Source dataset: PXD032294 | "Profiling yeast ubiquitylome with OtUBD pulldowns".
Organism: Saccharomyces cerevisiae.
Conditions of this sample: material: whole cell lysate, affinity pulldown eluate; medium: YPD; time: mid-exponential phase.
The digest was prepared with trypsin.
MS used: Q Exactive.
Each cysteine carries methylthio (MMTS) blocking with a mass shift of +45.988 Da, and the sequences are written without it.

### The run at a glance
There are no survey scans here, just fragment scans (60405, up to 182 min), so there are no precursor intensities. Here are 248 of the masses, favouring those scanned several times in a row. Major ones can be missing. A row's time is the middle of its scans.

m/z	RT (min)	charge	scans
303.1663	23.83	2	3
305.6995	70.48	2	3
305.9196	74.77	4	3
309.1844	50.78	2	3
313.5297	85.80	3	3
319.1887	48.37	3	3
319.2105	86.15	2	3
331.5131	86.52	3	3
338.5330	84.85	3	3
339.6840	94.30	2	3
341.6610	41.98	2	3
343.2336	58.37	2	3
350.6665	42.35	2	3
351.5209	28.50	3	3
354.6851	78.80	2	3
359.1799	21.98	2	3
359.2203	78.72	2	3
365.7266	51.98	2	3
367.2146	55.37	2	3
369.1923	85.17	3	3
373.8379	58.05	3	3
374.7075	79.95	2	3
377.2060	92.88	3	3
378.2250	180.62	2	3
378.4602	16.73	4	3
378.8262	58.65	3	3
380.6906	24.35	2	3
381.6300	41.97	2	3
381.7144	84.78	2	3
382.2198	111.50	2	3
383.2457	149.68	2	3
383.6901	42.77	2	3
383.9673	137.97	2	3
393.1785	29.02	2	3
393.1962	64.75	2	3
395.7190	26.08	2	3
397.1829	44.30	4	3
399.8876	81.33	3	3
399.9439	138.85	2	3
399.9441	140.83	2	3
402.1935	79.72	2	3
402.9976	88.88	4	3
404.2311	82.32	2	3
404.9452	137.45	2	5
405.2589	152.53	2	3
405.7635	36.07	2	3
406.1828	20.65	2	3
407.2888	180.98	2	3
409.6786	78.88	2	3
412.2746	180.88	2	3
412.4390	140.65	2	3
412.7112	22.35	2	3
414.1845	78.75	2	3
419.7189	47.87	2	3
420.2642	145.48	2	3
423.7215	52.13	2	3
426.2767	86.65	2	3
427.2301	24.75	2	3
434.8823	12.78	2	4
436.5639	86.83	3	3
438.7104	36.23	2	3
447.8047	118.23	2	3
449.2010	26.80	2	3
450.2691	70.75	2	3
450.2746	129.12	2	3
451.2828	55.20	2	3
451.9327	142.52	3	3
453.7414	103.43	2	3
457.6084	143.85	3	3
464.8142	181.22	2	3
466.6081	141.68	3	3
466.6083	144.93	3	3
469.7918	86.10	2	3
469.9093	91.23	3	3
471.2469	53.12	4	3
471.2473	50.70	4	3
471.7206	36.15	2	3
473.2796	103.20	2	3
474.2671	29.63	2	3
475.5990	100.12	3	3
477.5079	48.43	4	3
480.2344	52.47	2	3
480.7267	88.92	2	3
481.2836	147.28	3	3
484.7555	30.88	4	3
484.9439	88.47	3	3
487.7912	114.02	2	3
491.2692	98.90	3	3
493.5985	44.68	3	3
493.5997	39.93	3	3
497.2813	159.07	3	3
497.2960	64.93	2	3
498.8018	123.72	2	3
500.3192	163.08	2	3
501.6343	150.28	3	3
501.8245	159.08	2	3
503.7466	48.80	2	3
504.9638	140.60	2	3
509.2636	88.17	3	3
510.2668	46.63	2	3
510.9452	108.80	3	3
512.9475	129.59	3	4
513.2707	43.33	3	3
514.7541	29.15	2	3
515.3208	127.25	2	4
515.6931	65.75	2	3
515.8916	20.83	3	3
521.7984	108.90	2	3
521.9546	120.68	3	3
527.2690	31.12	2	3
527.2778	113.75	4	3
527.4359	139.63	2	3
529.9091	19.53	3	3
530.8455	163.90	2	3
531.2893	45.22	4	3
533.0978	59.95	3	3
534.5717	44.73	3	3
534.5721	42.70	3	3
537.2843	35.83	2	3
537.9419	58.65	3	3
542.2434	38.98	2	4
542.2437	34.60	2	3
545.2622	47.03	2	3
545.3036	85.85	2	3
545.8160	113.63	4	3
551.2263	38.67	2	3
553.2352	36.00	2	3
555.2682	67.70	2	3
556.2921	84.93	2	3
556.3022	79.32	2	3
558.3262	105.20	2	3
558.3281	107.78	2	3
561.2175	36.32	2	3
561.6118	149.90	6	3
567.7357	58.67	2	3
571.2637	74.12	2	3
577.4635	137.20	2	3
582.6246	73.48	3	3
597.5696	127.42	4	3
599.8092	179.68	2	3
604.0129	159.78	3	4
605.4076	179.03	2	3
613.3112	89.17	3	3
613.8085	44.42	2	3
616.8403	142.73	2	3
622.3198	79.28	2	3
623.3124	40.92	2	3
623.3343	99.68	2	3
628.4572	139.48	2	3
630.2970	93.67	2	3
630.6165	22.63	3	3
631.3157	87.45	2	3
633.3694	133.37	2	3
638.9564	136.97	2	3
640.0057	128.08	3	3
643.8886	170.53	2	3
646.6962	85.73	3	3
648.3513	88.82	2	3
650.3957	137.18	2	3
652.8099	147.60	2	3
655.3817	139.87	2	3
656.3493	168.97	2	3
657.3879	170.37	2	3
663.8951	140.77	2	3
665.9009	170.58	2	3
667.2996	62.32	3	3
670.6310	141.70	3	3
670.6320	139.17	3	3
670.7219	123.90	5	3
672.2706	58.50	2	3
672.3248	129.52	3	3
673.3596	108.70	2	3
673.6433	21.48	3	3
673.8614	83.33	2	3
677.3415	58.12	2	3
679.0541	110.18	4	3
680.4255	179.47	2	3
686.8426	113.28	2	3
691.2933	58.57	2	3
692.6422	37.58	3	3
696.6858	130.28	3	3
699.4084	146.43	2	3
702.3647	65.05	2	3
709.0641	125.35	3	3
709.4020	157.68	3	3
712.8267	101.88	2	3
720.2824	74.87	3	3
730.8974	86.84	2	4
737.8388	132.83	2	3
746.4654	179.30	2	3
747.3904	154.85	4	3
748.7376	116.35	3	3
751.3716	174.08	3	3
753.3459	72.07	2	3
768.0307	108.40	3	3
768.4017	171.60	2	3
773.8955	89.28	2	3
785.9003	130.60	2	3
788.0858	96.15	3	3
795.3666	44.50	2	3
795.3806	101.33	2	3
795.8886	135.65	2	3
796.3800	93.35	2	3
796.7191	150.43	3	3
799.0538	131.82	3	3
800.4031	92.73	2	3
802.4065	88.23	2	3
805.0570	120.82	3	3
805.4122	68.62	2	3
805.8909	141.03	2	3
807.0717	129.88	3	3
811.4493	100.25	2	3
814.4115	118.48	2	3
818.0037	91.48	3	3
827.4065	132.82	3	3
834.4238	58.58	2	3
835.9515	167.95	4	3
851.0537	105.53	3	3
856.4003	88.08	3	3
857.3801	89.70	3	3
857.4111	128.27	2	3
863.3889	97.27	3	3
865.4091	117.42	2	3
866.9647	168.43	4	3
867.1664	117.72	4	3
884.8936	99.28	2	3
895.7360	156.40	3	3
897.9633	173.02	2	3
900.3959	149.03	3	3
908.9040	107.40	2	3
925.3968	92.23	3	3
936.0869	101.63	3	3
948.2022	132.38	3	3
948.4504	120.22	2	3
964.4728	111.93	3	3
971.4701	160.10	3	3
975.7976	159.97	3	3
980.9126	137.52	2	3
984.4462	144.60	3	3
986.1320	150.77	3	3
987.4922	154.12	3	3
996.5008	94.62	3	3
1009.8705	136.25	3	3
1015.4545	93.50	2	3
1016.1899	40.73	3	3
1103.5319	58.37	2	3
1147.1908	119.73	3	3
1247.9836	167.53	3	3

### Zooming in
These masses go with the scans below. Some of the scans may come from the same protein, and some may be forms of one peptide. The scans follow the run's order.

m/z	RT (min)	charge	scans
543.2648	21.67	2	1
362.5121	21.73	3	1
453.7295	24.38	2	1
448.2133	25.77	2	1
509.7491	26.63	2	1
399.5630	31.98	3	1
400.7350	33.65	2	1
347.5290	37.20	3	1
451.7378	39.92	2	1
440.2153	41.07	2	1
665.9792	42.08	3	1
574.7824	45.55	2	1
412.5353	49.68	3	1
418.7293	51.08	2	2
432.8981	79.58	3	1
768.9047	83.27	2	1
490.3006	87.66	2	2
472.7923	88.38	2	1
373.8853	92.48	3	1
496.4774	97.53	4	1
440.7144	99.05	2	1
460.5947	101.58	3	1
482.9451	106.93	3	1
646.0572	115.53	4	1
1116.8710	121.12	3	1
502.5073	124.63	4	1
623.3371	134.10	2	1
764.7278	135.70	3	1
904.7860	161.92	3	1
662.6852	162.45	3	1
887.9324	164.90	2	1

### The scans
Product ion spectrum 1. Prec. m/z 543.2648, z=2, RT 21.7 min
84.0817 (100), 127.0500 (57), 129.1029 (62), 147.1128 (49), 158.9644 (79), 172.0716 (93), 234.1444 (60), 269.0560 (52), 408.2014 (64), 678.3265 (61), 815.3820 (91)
Best candidate: GNVHEDTVSK
P(correct): 99%
Other possibilities: nothing close
Peak labels: 84.0817 [immonium K-NH3]; 129.1029 [y1-H2O]; 147.1128 [y1]; 172.0716 [b2]; 234.1444 [y2]; 408.2014 [b4]; 678.3265 [y6]; 815.3820 [y7]

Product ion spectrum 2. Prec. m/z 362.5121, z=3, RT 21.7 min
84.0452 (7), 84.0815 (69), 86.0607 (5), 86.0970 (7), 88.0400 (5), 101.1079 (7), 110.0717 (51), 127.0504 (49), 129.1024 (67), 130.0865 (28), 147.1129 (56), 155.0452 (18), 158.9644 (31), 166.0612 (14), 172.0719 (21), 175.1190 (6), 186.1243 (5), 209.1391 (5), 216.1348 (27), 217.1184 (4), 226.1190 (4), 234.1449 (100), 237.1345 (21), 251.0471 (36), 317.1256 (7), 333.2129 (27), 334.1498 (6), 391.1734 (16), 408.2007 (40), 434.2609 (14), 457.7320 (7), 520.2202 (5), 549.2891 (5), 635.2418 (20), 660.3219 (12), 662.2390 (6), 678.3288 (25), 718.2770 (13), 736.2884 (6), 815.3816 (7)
Same neutral mass as scan 1, in a different charge state and at about the same time. The peaks in common include scan 1's b2, b4, y1, y2, y6 and y7.
Best candidate: GNVHEDTVSK
P(correct): 99%
Other possibilities: nothing close
Peak labels: 84.0452 [immonium E-H2O]; 84.0815 [immonium K-NH3]; 88.0400 [immonium D]; 101.1079 [immonium K]; 110.0717 [immonium H]; 129.1024 [y1-H2O]; 130.0865 [y1-NH3]; 147.1129 [y1]; 155.0452 [b2-NH3]; 172.0719 [b2]; 209.1391 [int VH-CO]; 216.1348 [y2-H2O]; 217.1184 [y2-NH3]; 234.1449 [y2]; 237.1345 [int VH]; 333.2129 [y3]; 391.1734 [b4-NH3]; 408.2007 [b4]; 434.2609 [y4]; 457.7320 [y8²⁺]; 520.2202 [b5-NH3]; 549.2891 [y5]; 635.2418 [b6-NH3]; 660.3219 [y6-H2O]; 678.3288 [y6]; 736.2884 [b7-NH3]; 815.3816 [y7]

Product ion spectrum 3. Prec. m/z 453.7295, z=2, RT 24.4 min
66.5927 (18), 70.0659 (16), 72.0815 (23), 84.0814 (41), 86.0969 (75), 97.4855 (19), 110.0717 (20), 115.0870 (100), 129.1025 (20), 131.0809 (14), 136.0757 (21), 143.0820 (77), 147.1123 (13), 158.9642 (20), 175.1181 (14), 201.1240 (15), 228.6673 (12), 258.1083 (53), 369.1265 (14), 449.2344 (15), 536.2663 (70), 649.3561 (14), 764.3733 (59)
Best candidate: AADLSSNTK
P(correct): 99%
Other possibilities: nothing close
Peak labels: 84.0814 [immonium K-NH3]; 86.0969 [immonium L/I]; 115.0870 [a2]; 129.1025 [y1-H2O]; 143.0820 [b2]; 147.1123 [y1]; 201.1240 [int LS]; 258.1083 [b3]; 449.2344 [y4]; 536.2663 [y5]; 649.3561 [y6]; 764.3733 [y7]

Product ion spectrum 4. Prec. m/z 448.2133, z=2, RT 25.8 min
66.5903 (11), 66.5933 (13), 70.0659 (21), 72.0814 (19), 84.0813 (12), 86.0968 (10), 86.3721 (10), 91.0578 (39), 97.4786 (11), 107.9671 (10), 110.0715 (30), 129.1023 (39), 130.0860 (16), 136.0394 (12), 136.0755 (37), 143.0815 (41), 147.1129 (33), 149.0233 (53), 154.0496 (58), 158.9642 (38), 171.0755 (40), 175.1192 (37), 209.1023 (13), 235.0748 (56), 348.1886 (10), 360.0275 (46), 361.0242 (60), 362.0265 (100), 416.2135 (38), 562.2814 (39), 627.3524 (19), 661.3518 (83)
Best candidate: SM[Oxidation]VDVNSK
P(correct): 99%
Other possibilities: nothing close
Peak labels: 72.0814 [immonium V]; 84.0813 [immonium K-NH3]; 129.1023 [y1-H2O]; 130.0860 [y1-NH3]; 147.1129 [y1]; 171.0755 [b2-CH4SO]; 235.0748 [b2]; 348.1886 [y3]; 416.2135 [parent-CH4SO²⁺]; 562.2814 [y5]; 661.3518 [y6]

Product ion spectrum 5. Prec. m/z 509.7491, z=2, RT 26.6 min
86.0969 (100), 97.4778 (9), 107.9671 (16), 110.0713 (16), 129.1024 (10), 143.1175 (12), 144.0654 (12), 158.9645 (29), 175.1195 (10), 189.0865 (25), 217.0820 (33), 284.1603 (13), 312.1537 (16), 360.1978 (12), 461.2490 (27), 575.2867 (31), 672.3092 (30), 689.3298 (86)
Best candidate: DTINNTANR
P(correct): 99%
Other possibilities: nothing close
Peak labels: 86.0969 [immonium L/I]; 175.1195 [y1]; 189.0865 [a2]; 217.0820 [b2]; 312.1537 [b3-H2O]; 360.1978 [y3]; 461.2490 [y4]; 575.2867 [y5]; 672.3092 [y6-NH3]; 689.3298 [y6]

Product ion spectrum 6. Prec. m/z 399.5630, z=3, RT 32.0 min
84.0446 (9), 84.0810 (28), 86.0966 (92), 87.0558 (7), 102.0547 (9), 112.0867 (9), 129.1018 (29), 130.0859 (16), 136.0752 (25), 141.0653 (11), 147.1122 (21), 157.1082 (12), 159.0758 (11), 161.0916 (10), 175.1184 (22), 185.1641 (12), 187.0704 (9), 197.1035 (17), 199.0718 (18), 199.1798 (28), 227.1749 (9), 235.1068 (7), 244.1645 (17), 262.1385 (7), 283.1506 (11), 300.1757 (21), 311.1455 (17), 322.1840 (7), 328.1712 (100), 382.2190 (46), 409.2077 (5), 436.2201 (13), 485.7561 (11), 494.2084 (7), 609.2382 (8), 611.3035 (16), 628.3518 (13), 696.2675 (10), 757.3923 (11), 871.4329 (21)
Best candidate: ILVNESTHKR
P(correct): 99%
Other possibilities: nothing close
Peak labels: 84.0446 [immonium E-H2O]; 84.0810 [immonium K-NH3]; 86.0966 [immonium L/I]; 87.0558 [immonium N]; 102.0547 [immonium E]; 112.0867 [immonium R-NH3]; 157.1082 [y1-H2O]; 175.1184 [y1]; 199.1798 [a2]; 227.1749 [b2]; 436.2201 [y7²⁺]; 485.7561 [y8²⁺]; 628.3518 [y5]; 757.3923 [y6]; 871.4329 [y7]

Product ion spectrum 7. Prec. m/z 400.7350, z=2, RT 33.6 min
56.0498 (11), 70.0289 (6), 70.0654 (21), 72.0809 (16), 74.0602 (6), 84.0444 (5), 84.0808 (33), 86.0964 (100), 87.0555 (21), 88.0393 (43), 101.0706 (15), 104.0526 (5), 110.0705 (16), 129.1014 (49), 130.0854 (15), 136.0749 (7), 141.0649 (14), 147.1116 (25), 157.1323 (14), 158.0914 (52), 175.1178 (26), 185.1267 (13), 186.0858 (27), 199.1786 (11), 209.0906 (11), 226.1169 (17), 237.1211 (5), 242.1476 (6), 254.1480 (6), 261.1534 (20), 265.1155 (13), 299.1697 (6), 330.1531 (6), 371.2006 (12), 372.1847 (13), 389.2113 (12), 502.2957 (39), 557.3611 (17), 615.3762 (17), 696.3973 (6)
Best candidate: NAIIQNK
P(correct): 99%
Other possibilities: nothing close
Peak labels: 84.0444 [immonium Q-NH3]; 84.0808 [immonium K-NH3]; 86.0964 [immonium L/I]; 87.0555 [a1]; 101.0706 [immonium Q]; 129.1014 [y1-H2O]; 130.0854 [y1-NH3]; 147.1116 [y1]; 157.1323 [int AI-CO]; 158.0914 [a2]; 185.1267 [int AI]; 186.0858 [b2]; 242.1476 [int IQ]; 261.1534 [y2]; 299.1697 [b3]; 371.2006 [y3-H2O]; 372.1847 [y3-NH3]; 389.2113 [y3]; 502.2957 [y4]; 615.3762 [y5]

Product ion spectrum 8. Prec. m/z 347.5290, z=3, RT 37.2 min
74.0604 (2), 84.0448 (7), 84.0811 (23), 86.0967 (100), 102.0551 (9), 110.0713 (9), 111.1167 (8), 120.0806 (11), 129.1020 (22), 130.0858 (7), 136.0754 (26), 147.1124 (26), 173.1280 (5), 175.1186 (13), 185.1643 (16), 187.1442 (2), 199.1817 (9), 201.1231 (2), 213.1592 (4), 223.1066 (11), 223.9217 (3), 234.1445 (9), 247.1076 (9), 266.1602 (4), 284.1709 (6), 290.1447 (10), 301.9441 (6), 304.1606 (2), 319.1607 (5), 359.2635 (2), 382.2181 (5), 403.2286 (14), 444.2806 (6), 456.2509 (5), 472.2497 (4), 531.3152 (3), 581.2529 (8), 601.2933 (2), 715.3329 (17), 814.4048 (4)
Relative to scan 6, this peptide measures about 156.10 Da lighter. Shifted by that mass: scan 6's y5 to 472.2497 (y4 here), y6 to 601.2933 (y5 here), y7 to 715.3329 (y6 here).
Best candidate: ILVNESTHK
P(correct): 99%
Other possibilities: nothing close
Peak labels: 74.0604 [y1²⁺]; 84.0448 [immonium E-H2O]; 84.0811 [immonium K-NH3]; 86.0967 [immonium L/I]; 102.0551 [immonium E]; 110.0713 [immonium H]; 129.1020 [y1-H2O]; 130.0858 [y1-NH3]; 147.1124 [y1]; 185.1643 [int LV-CO]; 199.1817 [a2]; 213.1592 [int LV]; 266.1602 [y2-H2O]; 284.1709 [y2]; 472.2497 [y4]; 601.2933 [y5]; 715.3329 [y6]; 814.4048 [y7]

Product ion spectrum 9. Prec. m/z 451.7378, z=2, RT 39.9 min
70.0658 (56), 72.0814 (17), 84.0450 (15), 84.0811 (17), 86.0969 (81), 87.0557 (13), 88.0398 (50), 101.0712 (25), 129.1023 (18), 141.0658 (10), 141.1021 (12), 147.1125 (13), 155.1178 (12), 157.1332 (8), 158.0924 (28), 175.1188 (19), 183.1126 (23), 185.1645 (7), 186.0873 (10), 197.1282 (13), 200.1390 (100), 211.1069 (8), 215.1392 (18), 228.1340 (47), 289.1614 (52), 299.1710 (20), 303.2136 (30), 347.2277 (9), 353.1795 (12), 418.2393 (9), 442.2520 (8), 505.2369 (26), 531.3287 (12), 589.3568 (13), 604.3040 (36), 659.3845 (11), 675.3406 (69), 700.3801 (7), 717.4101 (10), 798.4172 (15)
Best candidate: NLAVTDNR
P(correct): 99%
Other possibilities: nothing close
Peak labels: 72.0814 [immonium V]; 86.0969 [immonium L/I]; 87.0557 [a1]; 88.0398 [immonium D]; 158.0924 [y1-NH3]; 175.1188 [y1]; 200.1390 [a2]; 211.1069 [b2-NH3]; 228.1340 [b2]; 289.1614 [y2]; 299.1710 [b3]; 505.2369 [y4]; 604.3040 [y5]; 675.3406 [y6]

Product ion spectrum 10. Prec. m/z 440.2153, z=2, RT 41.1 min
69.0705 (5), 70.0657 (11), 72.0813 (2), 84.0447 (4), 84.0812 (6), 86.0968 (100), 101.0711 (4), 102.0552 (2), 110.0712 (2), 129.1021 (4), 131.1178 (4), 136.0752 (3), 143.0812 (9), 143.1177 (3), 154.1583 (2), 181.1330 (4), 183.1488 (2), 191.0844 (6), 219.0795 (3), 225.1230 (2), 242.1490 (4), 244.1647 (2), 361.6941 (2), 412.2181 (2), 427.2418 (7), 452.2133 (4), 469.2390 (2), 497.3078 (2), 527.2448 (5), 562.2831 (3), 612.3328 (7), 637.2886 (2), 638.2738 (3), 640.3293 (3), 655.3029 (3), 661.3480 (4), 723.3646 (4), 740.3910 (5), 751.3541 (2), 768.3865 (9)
Compared with scan 4, the neutral mass is about 16.00 Da lighter. Recurring here: that scan's y5 and y6. Shifted by that mass: that scan's b2 to 219.0795.
Best candidate: SMVDVNSK
P(correct): 90%
Other possibilities: nothing close
Peak labels: 72.0813 [immonium V]; 84.0812 [immonium K-NH3]; 129.1021 [y1-H2O]; 191.0844 [a2]; 219.0795 [b2]; 562.2831 [y5]; 661.3480 [y6]

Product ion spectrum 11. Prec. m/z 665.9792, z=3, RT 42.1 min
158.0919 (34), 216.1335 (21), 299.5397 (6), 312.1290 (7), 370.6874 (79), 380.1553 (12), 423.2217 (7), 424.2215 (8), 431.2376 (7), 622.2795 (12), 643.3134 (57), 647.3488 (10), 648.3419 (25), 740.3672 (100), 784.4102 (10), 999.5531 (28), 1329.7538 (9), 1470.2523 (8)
Best candidate: no confident match

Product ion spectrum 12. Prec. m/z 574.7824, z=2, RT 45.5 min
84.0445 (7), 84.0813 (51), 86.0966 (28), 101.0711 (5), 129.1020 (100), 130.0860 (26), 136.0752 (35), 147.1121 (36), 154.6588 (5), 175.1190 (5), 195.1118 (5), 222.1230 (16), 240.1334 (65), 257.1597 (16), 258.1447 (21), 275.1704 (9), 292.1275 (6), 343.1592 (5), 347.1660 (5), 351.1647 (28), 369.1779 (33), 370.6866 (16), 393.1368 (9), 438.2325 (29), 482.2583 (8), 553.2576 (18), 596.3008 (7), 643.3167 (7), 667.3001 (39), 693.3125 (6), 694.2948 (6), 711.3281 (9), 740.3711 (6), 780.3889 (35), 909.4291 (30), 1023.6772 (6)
Best candidate: [Gln->pyro-Glu]-QKELNDYQK
P(correct): 99%
Other possibilities: nothing close
Peak labels: 84.0445 [a1]; 84.0813 [immonium K-NH3]; 86.0966 [immonium L/I]; 101.0711 [immonium Q]; 129.1020 [y1-H2O]; 130.0860 [y1-NH3]; 136.0752 [immonium Y]; 147.1121 [y1]; 222.1230 [b2-H2O]; 240.1334 [b2]; 257.1597 [y2-H2O]; 258.1447 [y2-NH3]; 275.1704 [y2]; 292.1275 [int YQ]; 343.1592 [int LND]; 347.1660 [b6-H2O²⁺]; 351.1647 [b3-H2O]; 369.1779 [b3]; 393.1368 [int NDY]; 438.2325 [y3]; 482.2583 [b4]; 553.2576 [y4]; 596.3008 [b5]; 667.3001 [y5]; 693.3125 [b6-H2O]; 694.2948 [b6-NH3]; 711.3281 [b6]; 780.3889 [y6]; 909.4291 [y7]

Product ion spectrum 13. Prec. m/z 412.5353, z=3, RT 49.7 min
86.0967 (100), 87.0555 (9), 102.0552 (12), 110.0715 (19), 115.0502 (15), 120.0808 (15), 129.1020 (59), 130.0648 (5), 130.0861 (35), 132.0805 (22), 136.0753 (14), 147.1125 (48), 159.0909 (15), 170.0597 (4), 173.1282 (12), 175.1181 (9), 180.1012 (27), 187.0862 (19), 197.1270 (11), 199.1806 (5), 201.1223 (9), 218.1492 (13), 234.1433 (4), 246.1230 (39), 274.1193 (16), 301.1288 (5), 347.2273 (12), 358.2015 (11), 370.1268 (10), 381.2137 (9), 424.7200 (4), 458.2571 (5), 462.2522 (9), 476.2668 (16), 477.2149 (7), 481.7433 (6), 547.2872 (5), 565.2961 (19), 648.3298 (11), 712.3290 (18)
Best candidate: SWNDEKESLK
P(correct): 99%
Other possibilities: nothing close
Peak labels: 86.0967 [immonium L/I]; 87.0555 [immonium N]; 102.0552 [immonium E]; 129.1020 [y1-H2O]; 130.0861 [y1-NH3]; 147.1125 [y1]; 159.0909 [immonium W]; 173.1282 [int SL-CO]; 201.1223 [int SL]; 246.1230 [a2]; 274.1193 [b2]; 301.1288 [int WN]; 347.2273 [y3]; 358.2015 [y6-H2O²⁺]; 424.7200 [y7²⁺]; 458.2571 [y4-H2O]; 476.2668 [y4]; 481.7433 [y8²⁺]

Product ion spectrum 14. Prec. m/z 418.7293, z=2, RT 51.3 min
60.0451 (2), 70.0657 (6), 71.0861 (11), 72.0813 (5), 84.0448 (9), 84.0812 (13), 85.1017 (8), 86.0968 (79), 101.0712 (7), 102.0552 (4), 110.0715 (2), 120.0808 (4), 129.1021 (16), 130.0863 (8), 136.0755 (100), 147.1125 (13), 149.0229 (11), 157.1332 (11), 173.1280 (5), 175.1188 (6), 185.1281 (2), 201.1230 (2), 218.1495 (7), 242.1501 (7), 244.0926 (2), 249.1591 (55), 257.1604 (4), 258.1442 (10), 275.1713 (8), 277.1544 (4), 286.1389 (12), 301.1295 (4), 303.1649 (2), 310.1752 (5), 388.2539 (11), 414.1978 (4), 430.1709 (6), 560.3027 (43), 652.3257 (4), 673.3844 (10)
Best candidate: YIGDLQK
P(correct): 99%
Other possibilities: nothing close
Peak labels: 84.0448 [immonium Q-NH3]; 84.0812 [immonium K-NH3]; 86.0968 [immonium L/I]; 101.0712 [immonium Q]; 129.1021 [y1-H2O]; 130.0863 [y1-NH3]; 136.0755 [immonium Y]; 147.1125 [y1]; 242.1501 [int LQ]; 249.1591 [a2]; 257.1604 [y2-H2O]; 258.1442 [y2-NH3]; 275.1713 [y2]; 277.1544 [b2]; 286.1389 [int IGD]; 388.2539 [y3]; 414.1978 [int GDLQ]; 560.3027 [y5]; 673.3844 [y6]

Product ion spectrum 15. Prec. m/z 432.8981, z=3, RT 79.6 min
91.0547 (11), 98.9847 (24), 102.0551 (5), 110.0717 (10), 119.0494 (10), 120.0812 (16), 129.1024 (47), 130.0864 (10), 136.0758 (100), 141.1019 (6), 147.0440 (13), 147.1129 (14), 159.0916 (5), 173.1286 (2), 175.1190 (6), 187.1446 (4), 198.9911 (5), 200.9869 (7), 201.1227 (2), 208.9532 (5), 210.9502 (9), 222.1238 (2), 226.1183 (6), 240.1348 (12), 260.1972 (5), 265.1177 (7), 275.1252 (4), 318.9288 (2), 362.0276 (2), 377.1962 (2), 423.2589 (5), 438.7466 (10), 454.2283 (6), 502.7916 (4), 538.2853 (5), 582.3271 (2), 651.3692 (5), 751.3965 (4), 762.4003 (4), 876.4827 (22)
Best candidate: YEKPQLDYLK
P(correct): 99%
Other possibilities: nothing close
Peak labels: 102.0551 [immonium E]; 129.1024 [y1-H2O]; 130.0864 [y1-NH3]; 136.0758 [immonium Y]; 147.1129 [y1]; 226.1183 [int PQ]; 260.1972 [y2]; 265.1177 [a2]; 423.2589 [y3]; 438.7466 [y7²⁺]; 454.2283 [int PQLD]; 502.7916 [y8²⁺]; 538.2853 [y4]; 651.3692 [y5]; 762.4003 [y6-NH3]; 876.4827 [y7]

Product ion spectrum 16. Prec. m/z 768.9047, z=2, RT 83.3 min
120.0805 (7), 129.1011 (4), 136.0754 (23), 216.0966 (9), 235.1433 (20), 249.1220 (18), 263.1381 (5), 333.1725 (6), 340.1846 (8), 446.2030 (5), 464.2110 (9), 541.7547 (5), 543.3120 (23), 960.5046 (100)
Best candidate: FTSQIPTATSSQLR
P(correct): 60%
Other possibilities: nothing close
Peak labels: 120.0805 [immonium F]; 216.0966 [int SQ]; 249.1220 [b2]; 446.2030 [b4-H2O]; 464.2110 [b4]; 960.5046 [y9]

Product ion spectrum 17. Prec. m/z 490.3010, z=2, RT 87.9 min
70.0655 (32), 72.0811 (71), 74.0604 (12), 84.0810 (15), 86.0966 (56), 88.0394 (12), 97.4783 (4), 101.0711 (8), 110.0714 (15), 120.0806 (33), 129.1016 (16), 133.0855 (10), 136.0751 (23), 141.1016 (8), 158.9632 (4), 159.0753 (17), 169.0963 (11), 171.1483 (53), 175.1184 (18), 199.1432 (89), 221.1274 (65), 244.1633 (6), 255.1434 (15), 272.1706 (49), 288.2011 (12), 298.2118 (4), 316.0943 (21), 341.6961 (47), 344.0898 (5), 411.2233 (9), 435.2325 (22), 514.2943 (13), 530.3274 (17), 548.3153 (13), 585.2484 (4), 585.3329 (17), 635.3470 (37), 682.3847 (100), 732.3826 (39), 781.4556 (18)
Best candidate: VVVPALEPR
P(correct): 99%
Other possibilities: nothing close
Peak labels: 70.0655 [immonium P]; 72.0811 [immonium V]; 86.0966 [immonium L/I]; 141.1016 [int PA-CO]; 169.0963 [int PA]; 171.1483 [a2]; 175.1184 [y1]; 199.1432 [b2]; 255.1434 [y2-NH3]; 272.1706 [y2]; 298.2118 [b3]; 341.6961 [y6²⁺]; 411.2233 [int PALE]; 514.2943 [y4]; 585.3329 [y5]; 682.3847 [y6]; 781.4556 [y7]

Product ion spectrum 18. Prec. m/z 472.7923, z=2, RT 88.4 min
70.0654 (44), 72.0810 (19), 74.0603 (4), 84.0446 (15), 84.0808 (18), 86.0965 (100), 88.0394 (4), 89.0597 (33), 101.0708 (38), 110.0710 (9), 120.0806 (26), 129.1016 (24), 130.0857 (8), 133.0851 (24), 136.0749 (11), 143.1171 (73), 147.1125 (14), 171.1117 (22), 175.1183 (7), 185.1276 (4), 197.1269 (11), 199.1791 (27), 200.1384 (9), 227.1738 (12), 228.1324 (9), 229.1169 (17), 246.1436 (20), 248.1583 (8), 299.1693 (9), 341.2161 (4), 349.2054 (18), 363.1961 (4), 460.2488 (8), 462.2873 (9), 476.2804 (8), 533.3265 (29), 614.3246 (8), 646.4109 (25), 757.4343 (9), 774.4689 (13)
Best candidate: GLQIALTTK
P(correct): 99%
Other possibilities: nothing close
Peak labels: 74.0603 [immonium T]; 84.0446 [immonium Q-NH3]; 84.0808 [immonium K-NH3]; 86.0965 [immonium L/I]; 101.0708 [immonium Q]; 129.1016 [y1-H2O]; 130.0857 [y1-NH3]; 143.1171 [a2]; 147.1125 [y1]; 171.1117 [b2]; 185.1276 [int IA]; 248.1583 [y2]; 299.1693 [b3]; 349.2054 [y3]; 462.2873 [y4]; 533.3265 [y5]; 646.4109 [y6]; 757.4343 [y7-NH3]; 774.4689 [y7]

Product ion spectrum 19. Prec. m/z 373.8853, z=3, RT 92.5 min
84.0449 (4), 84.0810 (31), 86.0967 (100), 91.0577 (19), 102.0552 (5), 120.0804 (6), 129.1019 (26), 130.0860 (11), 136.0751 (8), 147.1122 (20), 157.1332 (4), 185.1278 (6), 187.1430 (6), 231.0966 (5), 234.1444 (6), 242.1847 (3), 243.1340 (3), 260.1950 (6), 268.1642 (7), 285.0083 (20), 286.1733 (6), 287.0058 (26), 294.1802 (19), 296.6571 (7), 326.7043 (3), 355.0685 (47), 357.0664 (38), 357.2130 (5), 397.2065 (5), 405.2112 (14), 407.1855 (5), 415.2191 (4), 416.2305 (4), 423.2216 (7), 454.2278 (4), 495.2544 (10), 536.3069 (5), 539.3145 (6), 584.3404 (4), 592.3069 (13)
Best candidate: LKDLNIEFK
P(correct): 99%
Other possibilities: nothing close
Peak labels: 84.0449 [immonium E-H2O]; 84.0810 [immonium K-NH3]; 86.0967 [immonium L/I]; 102.0552 [immonium E]; 120.0804 [immonium F]; 129.1019 [y1-H2O]; 130.0860 [y1-NH3]; 147.1122 [y1]; 242.1847 [b2]; 294.1802 [y2]; 357.2130 [b3]; 405.2112 [y3-H2O]; 423.2216 [y3]; 536.3069 [y4]; 584.3404 [b5]

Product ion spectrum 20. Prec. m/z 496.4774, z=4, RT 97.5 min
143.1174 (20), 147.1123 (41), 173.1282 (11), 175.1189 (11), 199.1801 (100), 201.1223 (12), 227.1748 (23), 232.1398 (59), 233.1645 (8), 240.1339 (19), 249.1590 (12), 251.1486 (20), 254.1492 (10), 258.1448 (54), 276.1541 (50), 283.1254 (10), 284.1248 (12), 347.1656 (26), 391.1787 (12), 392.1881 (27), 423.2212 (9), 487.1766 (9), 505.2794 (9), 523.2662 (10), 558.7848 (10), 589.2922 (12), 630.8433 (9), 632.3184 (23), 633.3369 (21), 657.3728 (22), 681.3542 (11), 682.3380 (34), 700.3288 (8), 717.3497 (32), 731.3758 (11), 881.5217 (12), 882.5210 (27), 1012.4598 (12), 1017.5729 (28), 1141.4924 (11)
Best candidate: CSIHLAGLEDSQYKDEK isolated at M+1
P(correct): 90%
Other possibilities: nothing close
Peak labels: 147.1123 [y1]; 258.1448 [y2-H2O]; 276.1541 [y2]; 391.1787 [y3]; 487.1766 [b4]; 682.3380 [y5]; 1012.4598 [y8]; 1141.4924 [y9]

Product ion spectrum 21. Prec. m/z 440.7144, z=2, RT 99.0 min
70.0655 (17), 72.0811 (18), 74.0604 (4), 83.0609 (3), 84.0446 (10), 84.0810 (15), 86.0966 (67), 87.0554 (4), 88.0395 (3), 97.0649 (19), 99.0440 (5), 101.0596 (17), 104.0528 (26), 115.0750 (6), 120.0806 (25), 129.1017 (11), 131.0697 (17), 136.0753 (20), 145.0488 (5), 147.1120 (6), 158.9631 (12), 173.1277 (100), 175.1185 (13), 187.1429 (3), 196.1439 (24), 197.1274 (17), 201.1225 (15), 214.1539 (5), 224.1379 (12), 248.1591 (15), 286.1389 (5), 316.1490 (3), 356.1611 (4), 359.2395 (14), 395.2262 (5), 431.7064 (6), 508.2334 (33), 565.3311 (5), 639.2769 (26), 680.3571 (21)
Best candidate: QLMCLAR
P(correct): 95%
Other possibilities: nothing close
Peak labels: 84.0446 [immonium Q-NH3]; 86.0966 [immonium L/I]; 104.0528 [immonium M]; 175.1185 [y1]; 214.1539 [a2]; 224.1379 [b2-H2O]; 356.1611 [b3-NH3]; 359.2395 [y3]; 431.7064 [parent-H2O²⁺]; 508.2334 [y4]; 639.2769 [y5]

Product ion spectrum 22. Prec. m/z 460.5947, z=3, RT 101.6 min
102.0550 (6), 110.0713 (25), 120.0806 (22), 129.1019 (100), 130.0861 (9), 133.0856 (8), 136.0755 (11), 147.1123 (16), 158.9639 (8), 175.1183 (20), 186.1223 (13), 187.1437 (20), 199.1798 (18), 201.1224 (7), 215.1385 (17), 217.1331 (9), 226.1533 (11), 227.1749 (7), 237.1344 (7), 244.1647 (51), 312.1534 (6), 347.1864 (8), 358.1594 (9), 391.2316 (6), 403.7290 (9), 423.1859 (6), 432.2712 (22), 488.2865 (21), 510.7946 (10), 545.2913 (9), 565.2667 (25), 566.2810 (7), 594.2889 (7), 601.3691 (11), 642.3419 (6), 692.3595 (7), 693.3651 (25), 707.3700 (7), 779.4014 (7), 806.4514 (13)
Best candidate: GKLEDVHLPFPK
P(correct): 99%
Other possibilities: nothing close
Peak labels: 102.0550 [immonium E]; 110.0713 [immonium H]; 120.0806 [immonium F]; 129.1019 [y1-H2O]; 130.0861 [y1-NH3]; 147.1123 [y1]; 186.1223 [b2]; 226.1533 [y2-H2O]; 244.1647 [y2]; 358.1594 [int LED]; 391.2316 [y3]; 488.2865 [y4]; 601.3691 [y5]; 642.3419 [b6]; 779.4014 [b7]

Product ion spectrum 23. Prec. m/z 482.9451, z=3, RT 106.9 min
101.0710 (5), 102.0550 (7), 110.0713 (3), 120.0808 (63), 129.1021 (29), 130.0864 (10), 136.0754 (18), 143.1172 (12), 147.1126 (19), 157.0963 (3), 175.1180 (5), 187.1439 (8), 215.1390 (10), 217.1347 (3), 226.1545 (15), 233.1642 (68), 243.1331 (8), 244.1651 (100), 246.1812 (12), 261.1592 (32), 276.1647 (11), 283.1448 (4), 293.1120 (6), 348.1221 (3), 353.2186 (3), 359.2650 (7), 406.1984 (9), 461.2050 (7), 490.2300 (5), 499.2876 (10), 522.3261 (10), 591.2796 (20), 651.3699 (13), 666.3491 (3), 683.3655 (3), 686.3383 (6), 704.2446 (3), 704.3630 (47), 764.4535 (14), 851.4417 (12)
Best candidate: KLEQPSLEYLVK
P(correct): 99%
Other possibilities: nothing close
Peak labels: 101.0710 [immonium Q]; 102.0550 [immonium E]; 129.1021 [y1-H2O]; 130.0864 [y1-NH3]; 136.0754 [immonium Y]; 147.1126 [y1]; 246.1812 [y2]; 353.2186 [b3-H2O]; 359.2650 [y3]; 499.2876 [b4]; 522.3261 [y4]; 651.3699 [y5]; 666.3491 [b6-NH3]; 683.3655 [b6]; 764.4535 [y6]

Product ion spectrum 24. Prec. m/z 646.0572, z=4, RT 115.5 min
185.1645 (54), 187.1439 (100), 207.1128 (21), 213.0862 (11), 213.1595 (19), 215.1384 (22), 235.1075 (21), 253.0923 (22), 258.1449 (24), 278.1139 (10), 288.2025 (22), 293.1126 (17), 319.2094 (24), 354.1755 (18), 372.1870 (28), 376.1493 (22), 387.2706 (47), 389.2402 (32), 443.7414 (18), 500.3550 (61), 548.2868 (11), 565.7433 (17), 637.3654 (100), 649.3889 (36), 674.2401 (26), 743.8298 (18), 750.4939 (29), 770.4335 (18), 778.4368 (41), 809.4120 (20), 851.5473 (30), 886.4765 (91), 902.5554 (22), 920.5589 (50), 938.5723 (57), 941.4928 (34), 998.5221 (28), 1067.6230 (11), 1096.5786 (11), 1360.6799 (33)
Best candidate: HDYEEKQEAIENPGYEFILEK
P(correct): 90%
Other possibilities: nothing close
Peak labels: 253.0923 [b2]; 258.1449 [y2-H2O]; 389.2402 [y3]; 548.2868 [y9²⁺]; 565.7433 [b9²⁺]; 649.3889 [y5]; 674.2401 [b5]; 743.8298 [b12²⁺]; 778.4368 [y6]; 941.4928 [y7]; 998.5221 [y8]

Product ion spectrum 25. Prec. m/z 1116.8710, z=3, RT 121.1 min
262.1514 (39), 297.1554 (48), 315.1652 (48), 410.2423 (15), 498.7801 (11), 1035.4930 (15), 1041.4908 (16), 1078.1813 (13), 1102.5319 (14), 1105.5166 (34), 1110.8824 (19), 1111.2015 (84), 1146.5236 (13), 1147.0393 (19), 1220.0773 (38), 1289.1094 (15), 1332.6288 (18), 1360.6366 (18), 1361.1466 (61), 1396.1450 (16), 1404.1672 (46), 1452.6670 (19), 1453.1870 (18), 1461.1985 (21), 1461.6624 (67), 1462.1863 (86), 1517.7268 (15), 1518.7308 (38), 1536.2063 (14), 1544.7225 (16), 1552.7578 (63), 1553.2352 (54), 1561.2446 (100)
Best candidate: none found

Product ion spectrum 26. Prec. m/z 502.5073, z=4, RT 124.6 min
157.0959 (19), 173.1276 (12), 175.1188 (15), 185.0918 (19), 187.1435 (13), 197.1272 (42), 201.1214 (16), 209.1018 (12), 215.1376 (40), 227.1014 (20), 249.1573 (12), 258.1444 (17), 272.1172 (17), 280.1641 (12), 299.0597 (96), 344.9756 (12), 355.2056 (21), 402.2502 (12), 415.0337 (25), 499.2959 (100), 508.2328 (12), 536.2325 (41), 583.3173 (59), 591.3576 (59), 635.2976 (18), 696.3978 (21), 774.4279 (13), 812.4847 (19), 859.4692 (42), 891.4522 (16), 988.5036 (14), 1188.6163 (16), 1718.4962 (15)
Best candidate: KEDYVSPSLEYLVEHAK
P(correct): 99%
Other possibilities: nothing close
Peak labels: 201.1214 [y2-NH3]; 258.1444 [b2]; 355.2056 [y3]; 536.2325 [b4]; 583.3173 [y5]; 635.2976 [b5]; 696.3978 [y6]; 859.4692 [y7]; 988.5036 [y8]; 1188.6163 [y10]

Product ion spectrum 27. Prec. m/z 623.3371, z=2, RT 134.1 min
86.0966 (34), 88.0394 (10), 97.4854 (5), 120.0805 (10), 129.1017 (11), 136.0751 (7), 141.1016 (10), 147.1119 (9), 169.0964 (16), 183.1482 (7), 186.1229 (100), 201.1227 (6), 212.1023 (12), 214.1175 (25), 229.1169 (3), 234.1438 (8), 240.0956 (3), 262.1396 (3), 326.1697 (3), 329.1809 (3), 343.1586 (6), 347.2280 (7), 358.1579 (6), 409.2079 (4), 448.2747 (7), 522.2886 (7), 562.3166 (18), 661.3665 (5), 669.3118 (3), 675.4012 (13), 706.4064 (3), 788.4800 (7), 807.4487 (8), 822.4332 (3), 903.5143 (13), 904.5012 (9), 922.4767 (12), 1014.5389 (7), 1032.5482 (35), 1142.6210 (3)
Best candidate: NVEDLINTLSK
P(correct): 99%
Other possibilities: nothing close
Peak labels: 86.0966 [immonium L/I]; 88.0394 [immonium D]; 129.1017 [y1-H2O]; 147.1119 [y1]; 186.1229 [a2]; 201.1227 [int LS]; 214.1175 [b2]; 229.1169 [int VE]; 234.1438 [y2]; 329.1809 [int INT]; 343.1586 [b3]; 347.2280 [y3]; 358.1579 [int EDL]; 448.2747 [y4]; 562.3166 [y5]; 675.4012 [y6]; 788.4800 [y7]; 903.5143 [y8]; 1014.5389 [y9-H2O]; 1032.5482 [y9]

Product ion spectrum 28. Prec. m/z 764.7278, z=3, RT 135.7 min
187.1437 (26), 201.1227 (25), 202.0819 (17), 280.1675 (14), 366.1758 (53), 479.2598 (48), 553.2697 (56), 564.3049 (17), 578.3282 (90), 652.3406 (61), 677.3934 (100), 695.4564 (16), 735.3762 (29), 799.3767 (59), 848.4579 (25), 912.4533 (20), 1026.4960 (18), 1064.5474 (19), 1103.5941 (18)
Best candidate: IDHIVVPLSEYNLM[Oxidation]VTNYR
P(correct): 99%
Other possibilities: nothing close
Peak labels: 201.1227 [a2]; 366.1758 [b3]; 479.2598 [b4]; 553.2697 [y4]; 578.3282 [b5]; 652.3406 [y5]; 677.3934 [b6]; 735.3762 [y6-CH4SO]; 799.3767 [y6]; 848.4579 [y7-CH4SO]; 912.4533 [y7]; 1026.4960 [y8]; 1103.5941 [b10]

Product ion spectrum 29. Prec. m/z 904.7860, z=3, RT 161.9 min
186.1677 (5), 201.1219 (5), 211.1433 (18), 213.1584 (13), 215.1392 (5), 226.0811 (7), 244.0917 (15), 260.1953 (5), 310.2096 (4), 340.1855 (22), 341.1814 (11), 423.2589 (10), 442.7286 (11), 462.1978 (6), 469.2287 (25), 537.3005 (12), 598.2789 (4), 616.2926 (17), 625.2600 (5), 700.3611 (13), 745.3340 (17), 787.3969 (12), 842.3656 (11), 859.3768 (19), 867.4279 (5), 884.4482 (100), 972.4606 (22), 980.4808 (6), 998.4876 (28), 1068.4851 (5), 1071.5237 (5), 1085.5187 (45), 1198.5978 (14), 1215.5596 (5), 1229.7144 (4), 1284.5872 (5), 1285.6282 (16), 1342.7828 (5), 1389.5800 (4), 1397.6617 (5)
Best candidate: VLPLEEFENLNESLSNPSYNYLK
P(correct): 99%
Other possibilities: nothing close
Peak labels: 201.1219 [int SL]; 211.1433 [int LP]; 213.1584 [b2]; 226.0811 [int EN-H2O]; 244.0917 [int EN]; 260.1953 [y2]; 310.2096 [b3]; 340.1855 [int PLE]; 423.2589 [y3]; 442.7286 [y7²⁺]; 462.1978 [int NPSY]; 469.2287 [int PLEE]; 537.3005 [y4]; 616.2926 [int PLEEF]; 625.2600 [int PSYNY]; 700.3611 [y5]; 745.3340 [int PLEEFE]; 787.3969 [y6]; 867.4279 [y7-NH3]; 884.4482 [y7]; 980.4808 [y8-H2O]; 998.4876 [y8]; 1068.4851 [y9-NH3]; 1071.5237 [b9]; 1085.5187 [y9]; 1198.5978 [y10]; 1285.6282 [y11]; 1397.6617 [y12-NH3]

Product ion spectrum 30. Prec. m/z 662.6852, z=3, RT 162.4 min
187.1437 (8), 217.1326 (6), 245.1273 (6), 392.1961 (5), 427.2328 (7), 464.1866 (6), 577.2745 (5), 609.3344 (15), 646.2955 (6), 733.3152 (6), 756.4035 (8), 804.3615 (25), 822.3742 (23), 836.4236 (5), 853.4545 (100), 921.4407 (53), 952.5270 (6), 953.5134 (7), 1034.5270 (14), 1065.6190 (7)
Best candidate: [Gln->pyro-Glu]-QHAGSLSSAVLVPFFLSSR
P(correct): 90%
Other possibilities: nothing close
Peak labels: 245.1273 [y2-NH3]; 392.1961 [int PFF]; 427.2328 [y7²⁺]; 464.1866 [b5]; 577.2745 [b6]; 609.3344 [y5]; 646.2955 [b7-H2O]; 756.4035 [y6]; 804.3615 [b9-H2O]; 822.3742 [b9]; 836.4236 [y7-NH3]; 853.4545 [y7]; 921.4407 [b10]; 952.5270 [y8]; 1034.5270 [b11]; 1065.6190 [y9]

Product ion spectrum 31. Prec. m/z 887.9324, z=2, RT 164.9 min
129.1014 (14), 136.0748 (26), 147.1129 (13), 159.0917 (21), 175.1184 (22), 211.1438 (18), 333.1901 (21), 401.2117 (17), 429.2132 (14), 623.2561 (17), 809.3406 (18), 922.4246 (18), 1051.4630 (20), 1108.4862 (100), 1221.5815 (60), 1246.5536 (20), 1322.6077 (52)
Best candidate: LPNQTLGEIWALCDR
P(correct): 99%
Other possibilities: nothing close
Peak labels: 159.0917 [immonium W]; 175.1184 [y1]; 211.1438 [b2]; 429.2132 [int EIW]; 623.2561 [y5]; 809.3406 [y6]; 922.4246 [y7]; 1051.4630 [y8]; 1108.4862 [y9]; 1221.5815 [y10]; 1322.6077 [y11]

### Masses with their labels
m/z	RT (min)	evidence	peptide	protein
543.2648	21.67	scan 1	GNVHEDTVSK	EDE1
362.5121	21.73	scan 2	GNVHEDTVSK	EDE1
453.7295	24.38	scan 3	AADLSSNTK	ATP18
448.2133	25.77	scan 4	SM[Oxidation]VDVNSK	EDE1
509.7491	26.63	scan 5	DTINNTANR	EDE1
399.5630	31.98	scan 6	ILVNESTHKR	NUM1
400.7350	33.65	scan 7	NAIIQNK	HMT1
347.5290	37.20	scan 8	ILVNESTHK	NUM1
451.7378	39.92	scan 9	NLAVTDNR	YBT1
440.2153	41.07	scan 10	SMVDVNSK	EDE1
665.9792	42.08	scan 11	unknown	-
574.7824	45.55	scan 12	[Gln->pyro-Glu]-QKELNDYQK	EDE1
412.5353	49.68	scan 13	SWNDEKESLK	NUM1
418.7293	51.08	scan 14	YIGDLQK	YBT1
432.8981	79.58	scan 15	YEKPQLDYLK	NUM1
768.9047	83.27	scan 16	FTSQIPTATSSQLR (uncertain)	NDC80, if the peptide is right
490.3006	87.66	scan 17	VVVPALEPR	YBT1
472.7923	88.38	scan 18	GLQIALTTK	NUM1
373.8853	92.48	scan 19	LKDLNIEFK	YBT1
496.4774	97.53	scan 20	CSIHLAGLEDSQYKDEK isolated at M+1	HMT1
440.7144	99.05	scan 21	QLMCLAR	YBT1
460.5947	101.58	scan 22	GKLEDVHLPFPK	HMT1
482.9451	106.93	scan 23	KLEQPSLEYLVK	NUM1
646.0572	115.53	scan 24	HDYEEKQEAIENPGYEFILEK	NUM1
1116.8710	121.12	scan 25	unknown	-
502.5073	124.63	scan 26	KEDYVSPSLEYLVEHAK	NUM1
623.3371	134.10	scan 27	NVEDLINTLSK	NUM1
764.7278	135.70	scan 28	IDHIVVPLSEYNLM[Oxidation]VTNYR	NUM1
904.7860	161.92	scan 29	VLPLEEFENLNESLSNPSYNYLK	NUM1
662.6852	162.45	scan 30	[Gln->pyro-Glu]-QHAGSLSSAVLVPFFLSSR	EDE1
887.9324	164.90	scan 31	LPNQTLGEIWALCDR	EDE1

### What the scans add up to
- Scans 1, 2, 4, 5, 10, 12, 30 and 31: 6 peptides of EH domain-containing and endocytosis protein 1 (EDE1, P34216). These scans cover residues 167-181, 291-309, 744-751, 781-789, 913-922 and 1035-1043 of its 1381 residues.
- Scans 6, 8, 13, 15, 18, 23, 24, 26, 27, 28 and 29: 11 peptides of Nuclear migration protein NUM1 (NUM1, Q00402). These scans cover residues 187-196, 417-439, 587-603, 1371-1382, 1684-1704, 1825-1835, 1885-1894, 1900-1918, 1999-2008 and 2436-2444 of its 2748 residues.
- Scans 7, 20 and 22: 3 peptides of Protein arginine N-methyltransferase 1 (HMT1, P38074). These scans cover residues 48-54, 114-125 and 166-182 of its 348 residues.
- Scans 9, 14, 17, 19 and 21: 5 peptides of ATP-dependent bile acid permease (YBT1, P32386). These scans cover residues 541-547, 549-556, 712-720, 753-761 and 1545-1551 of its 1661 residues.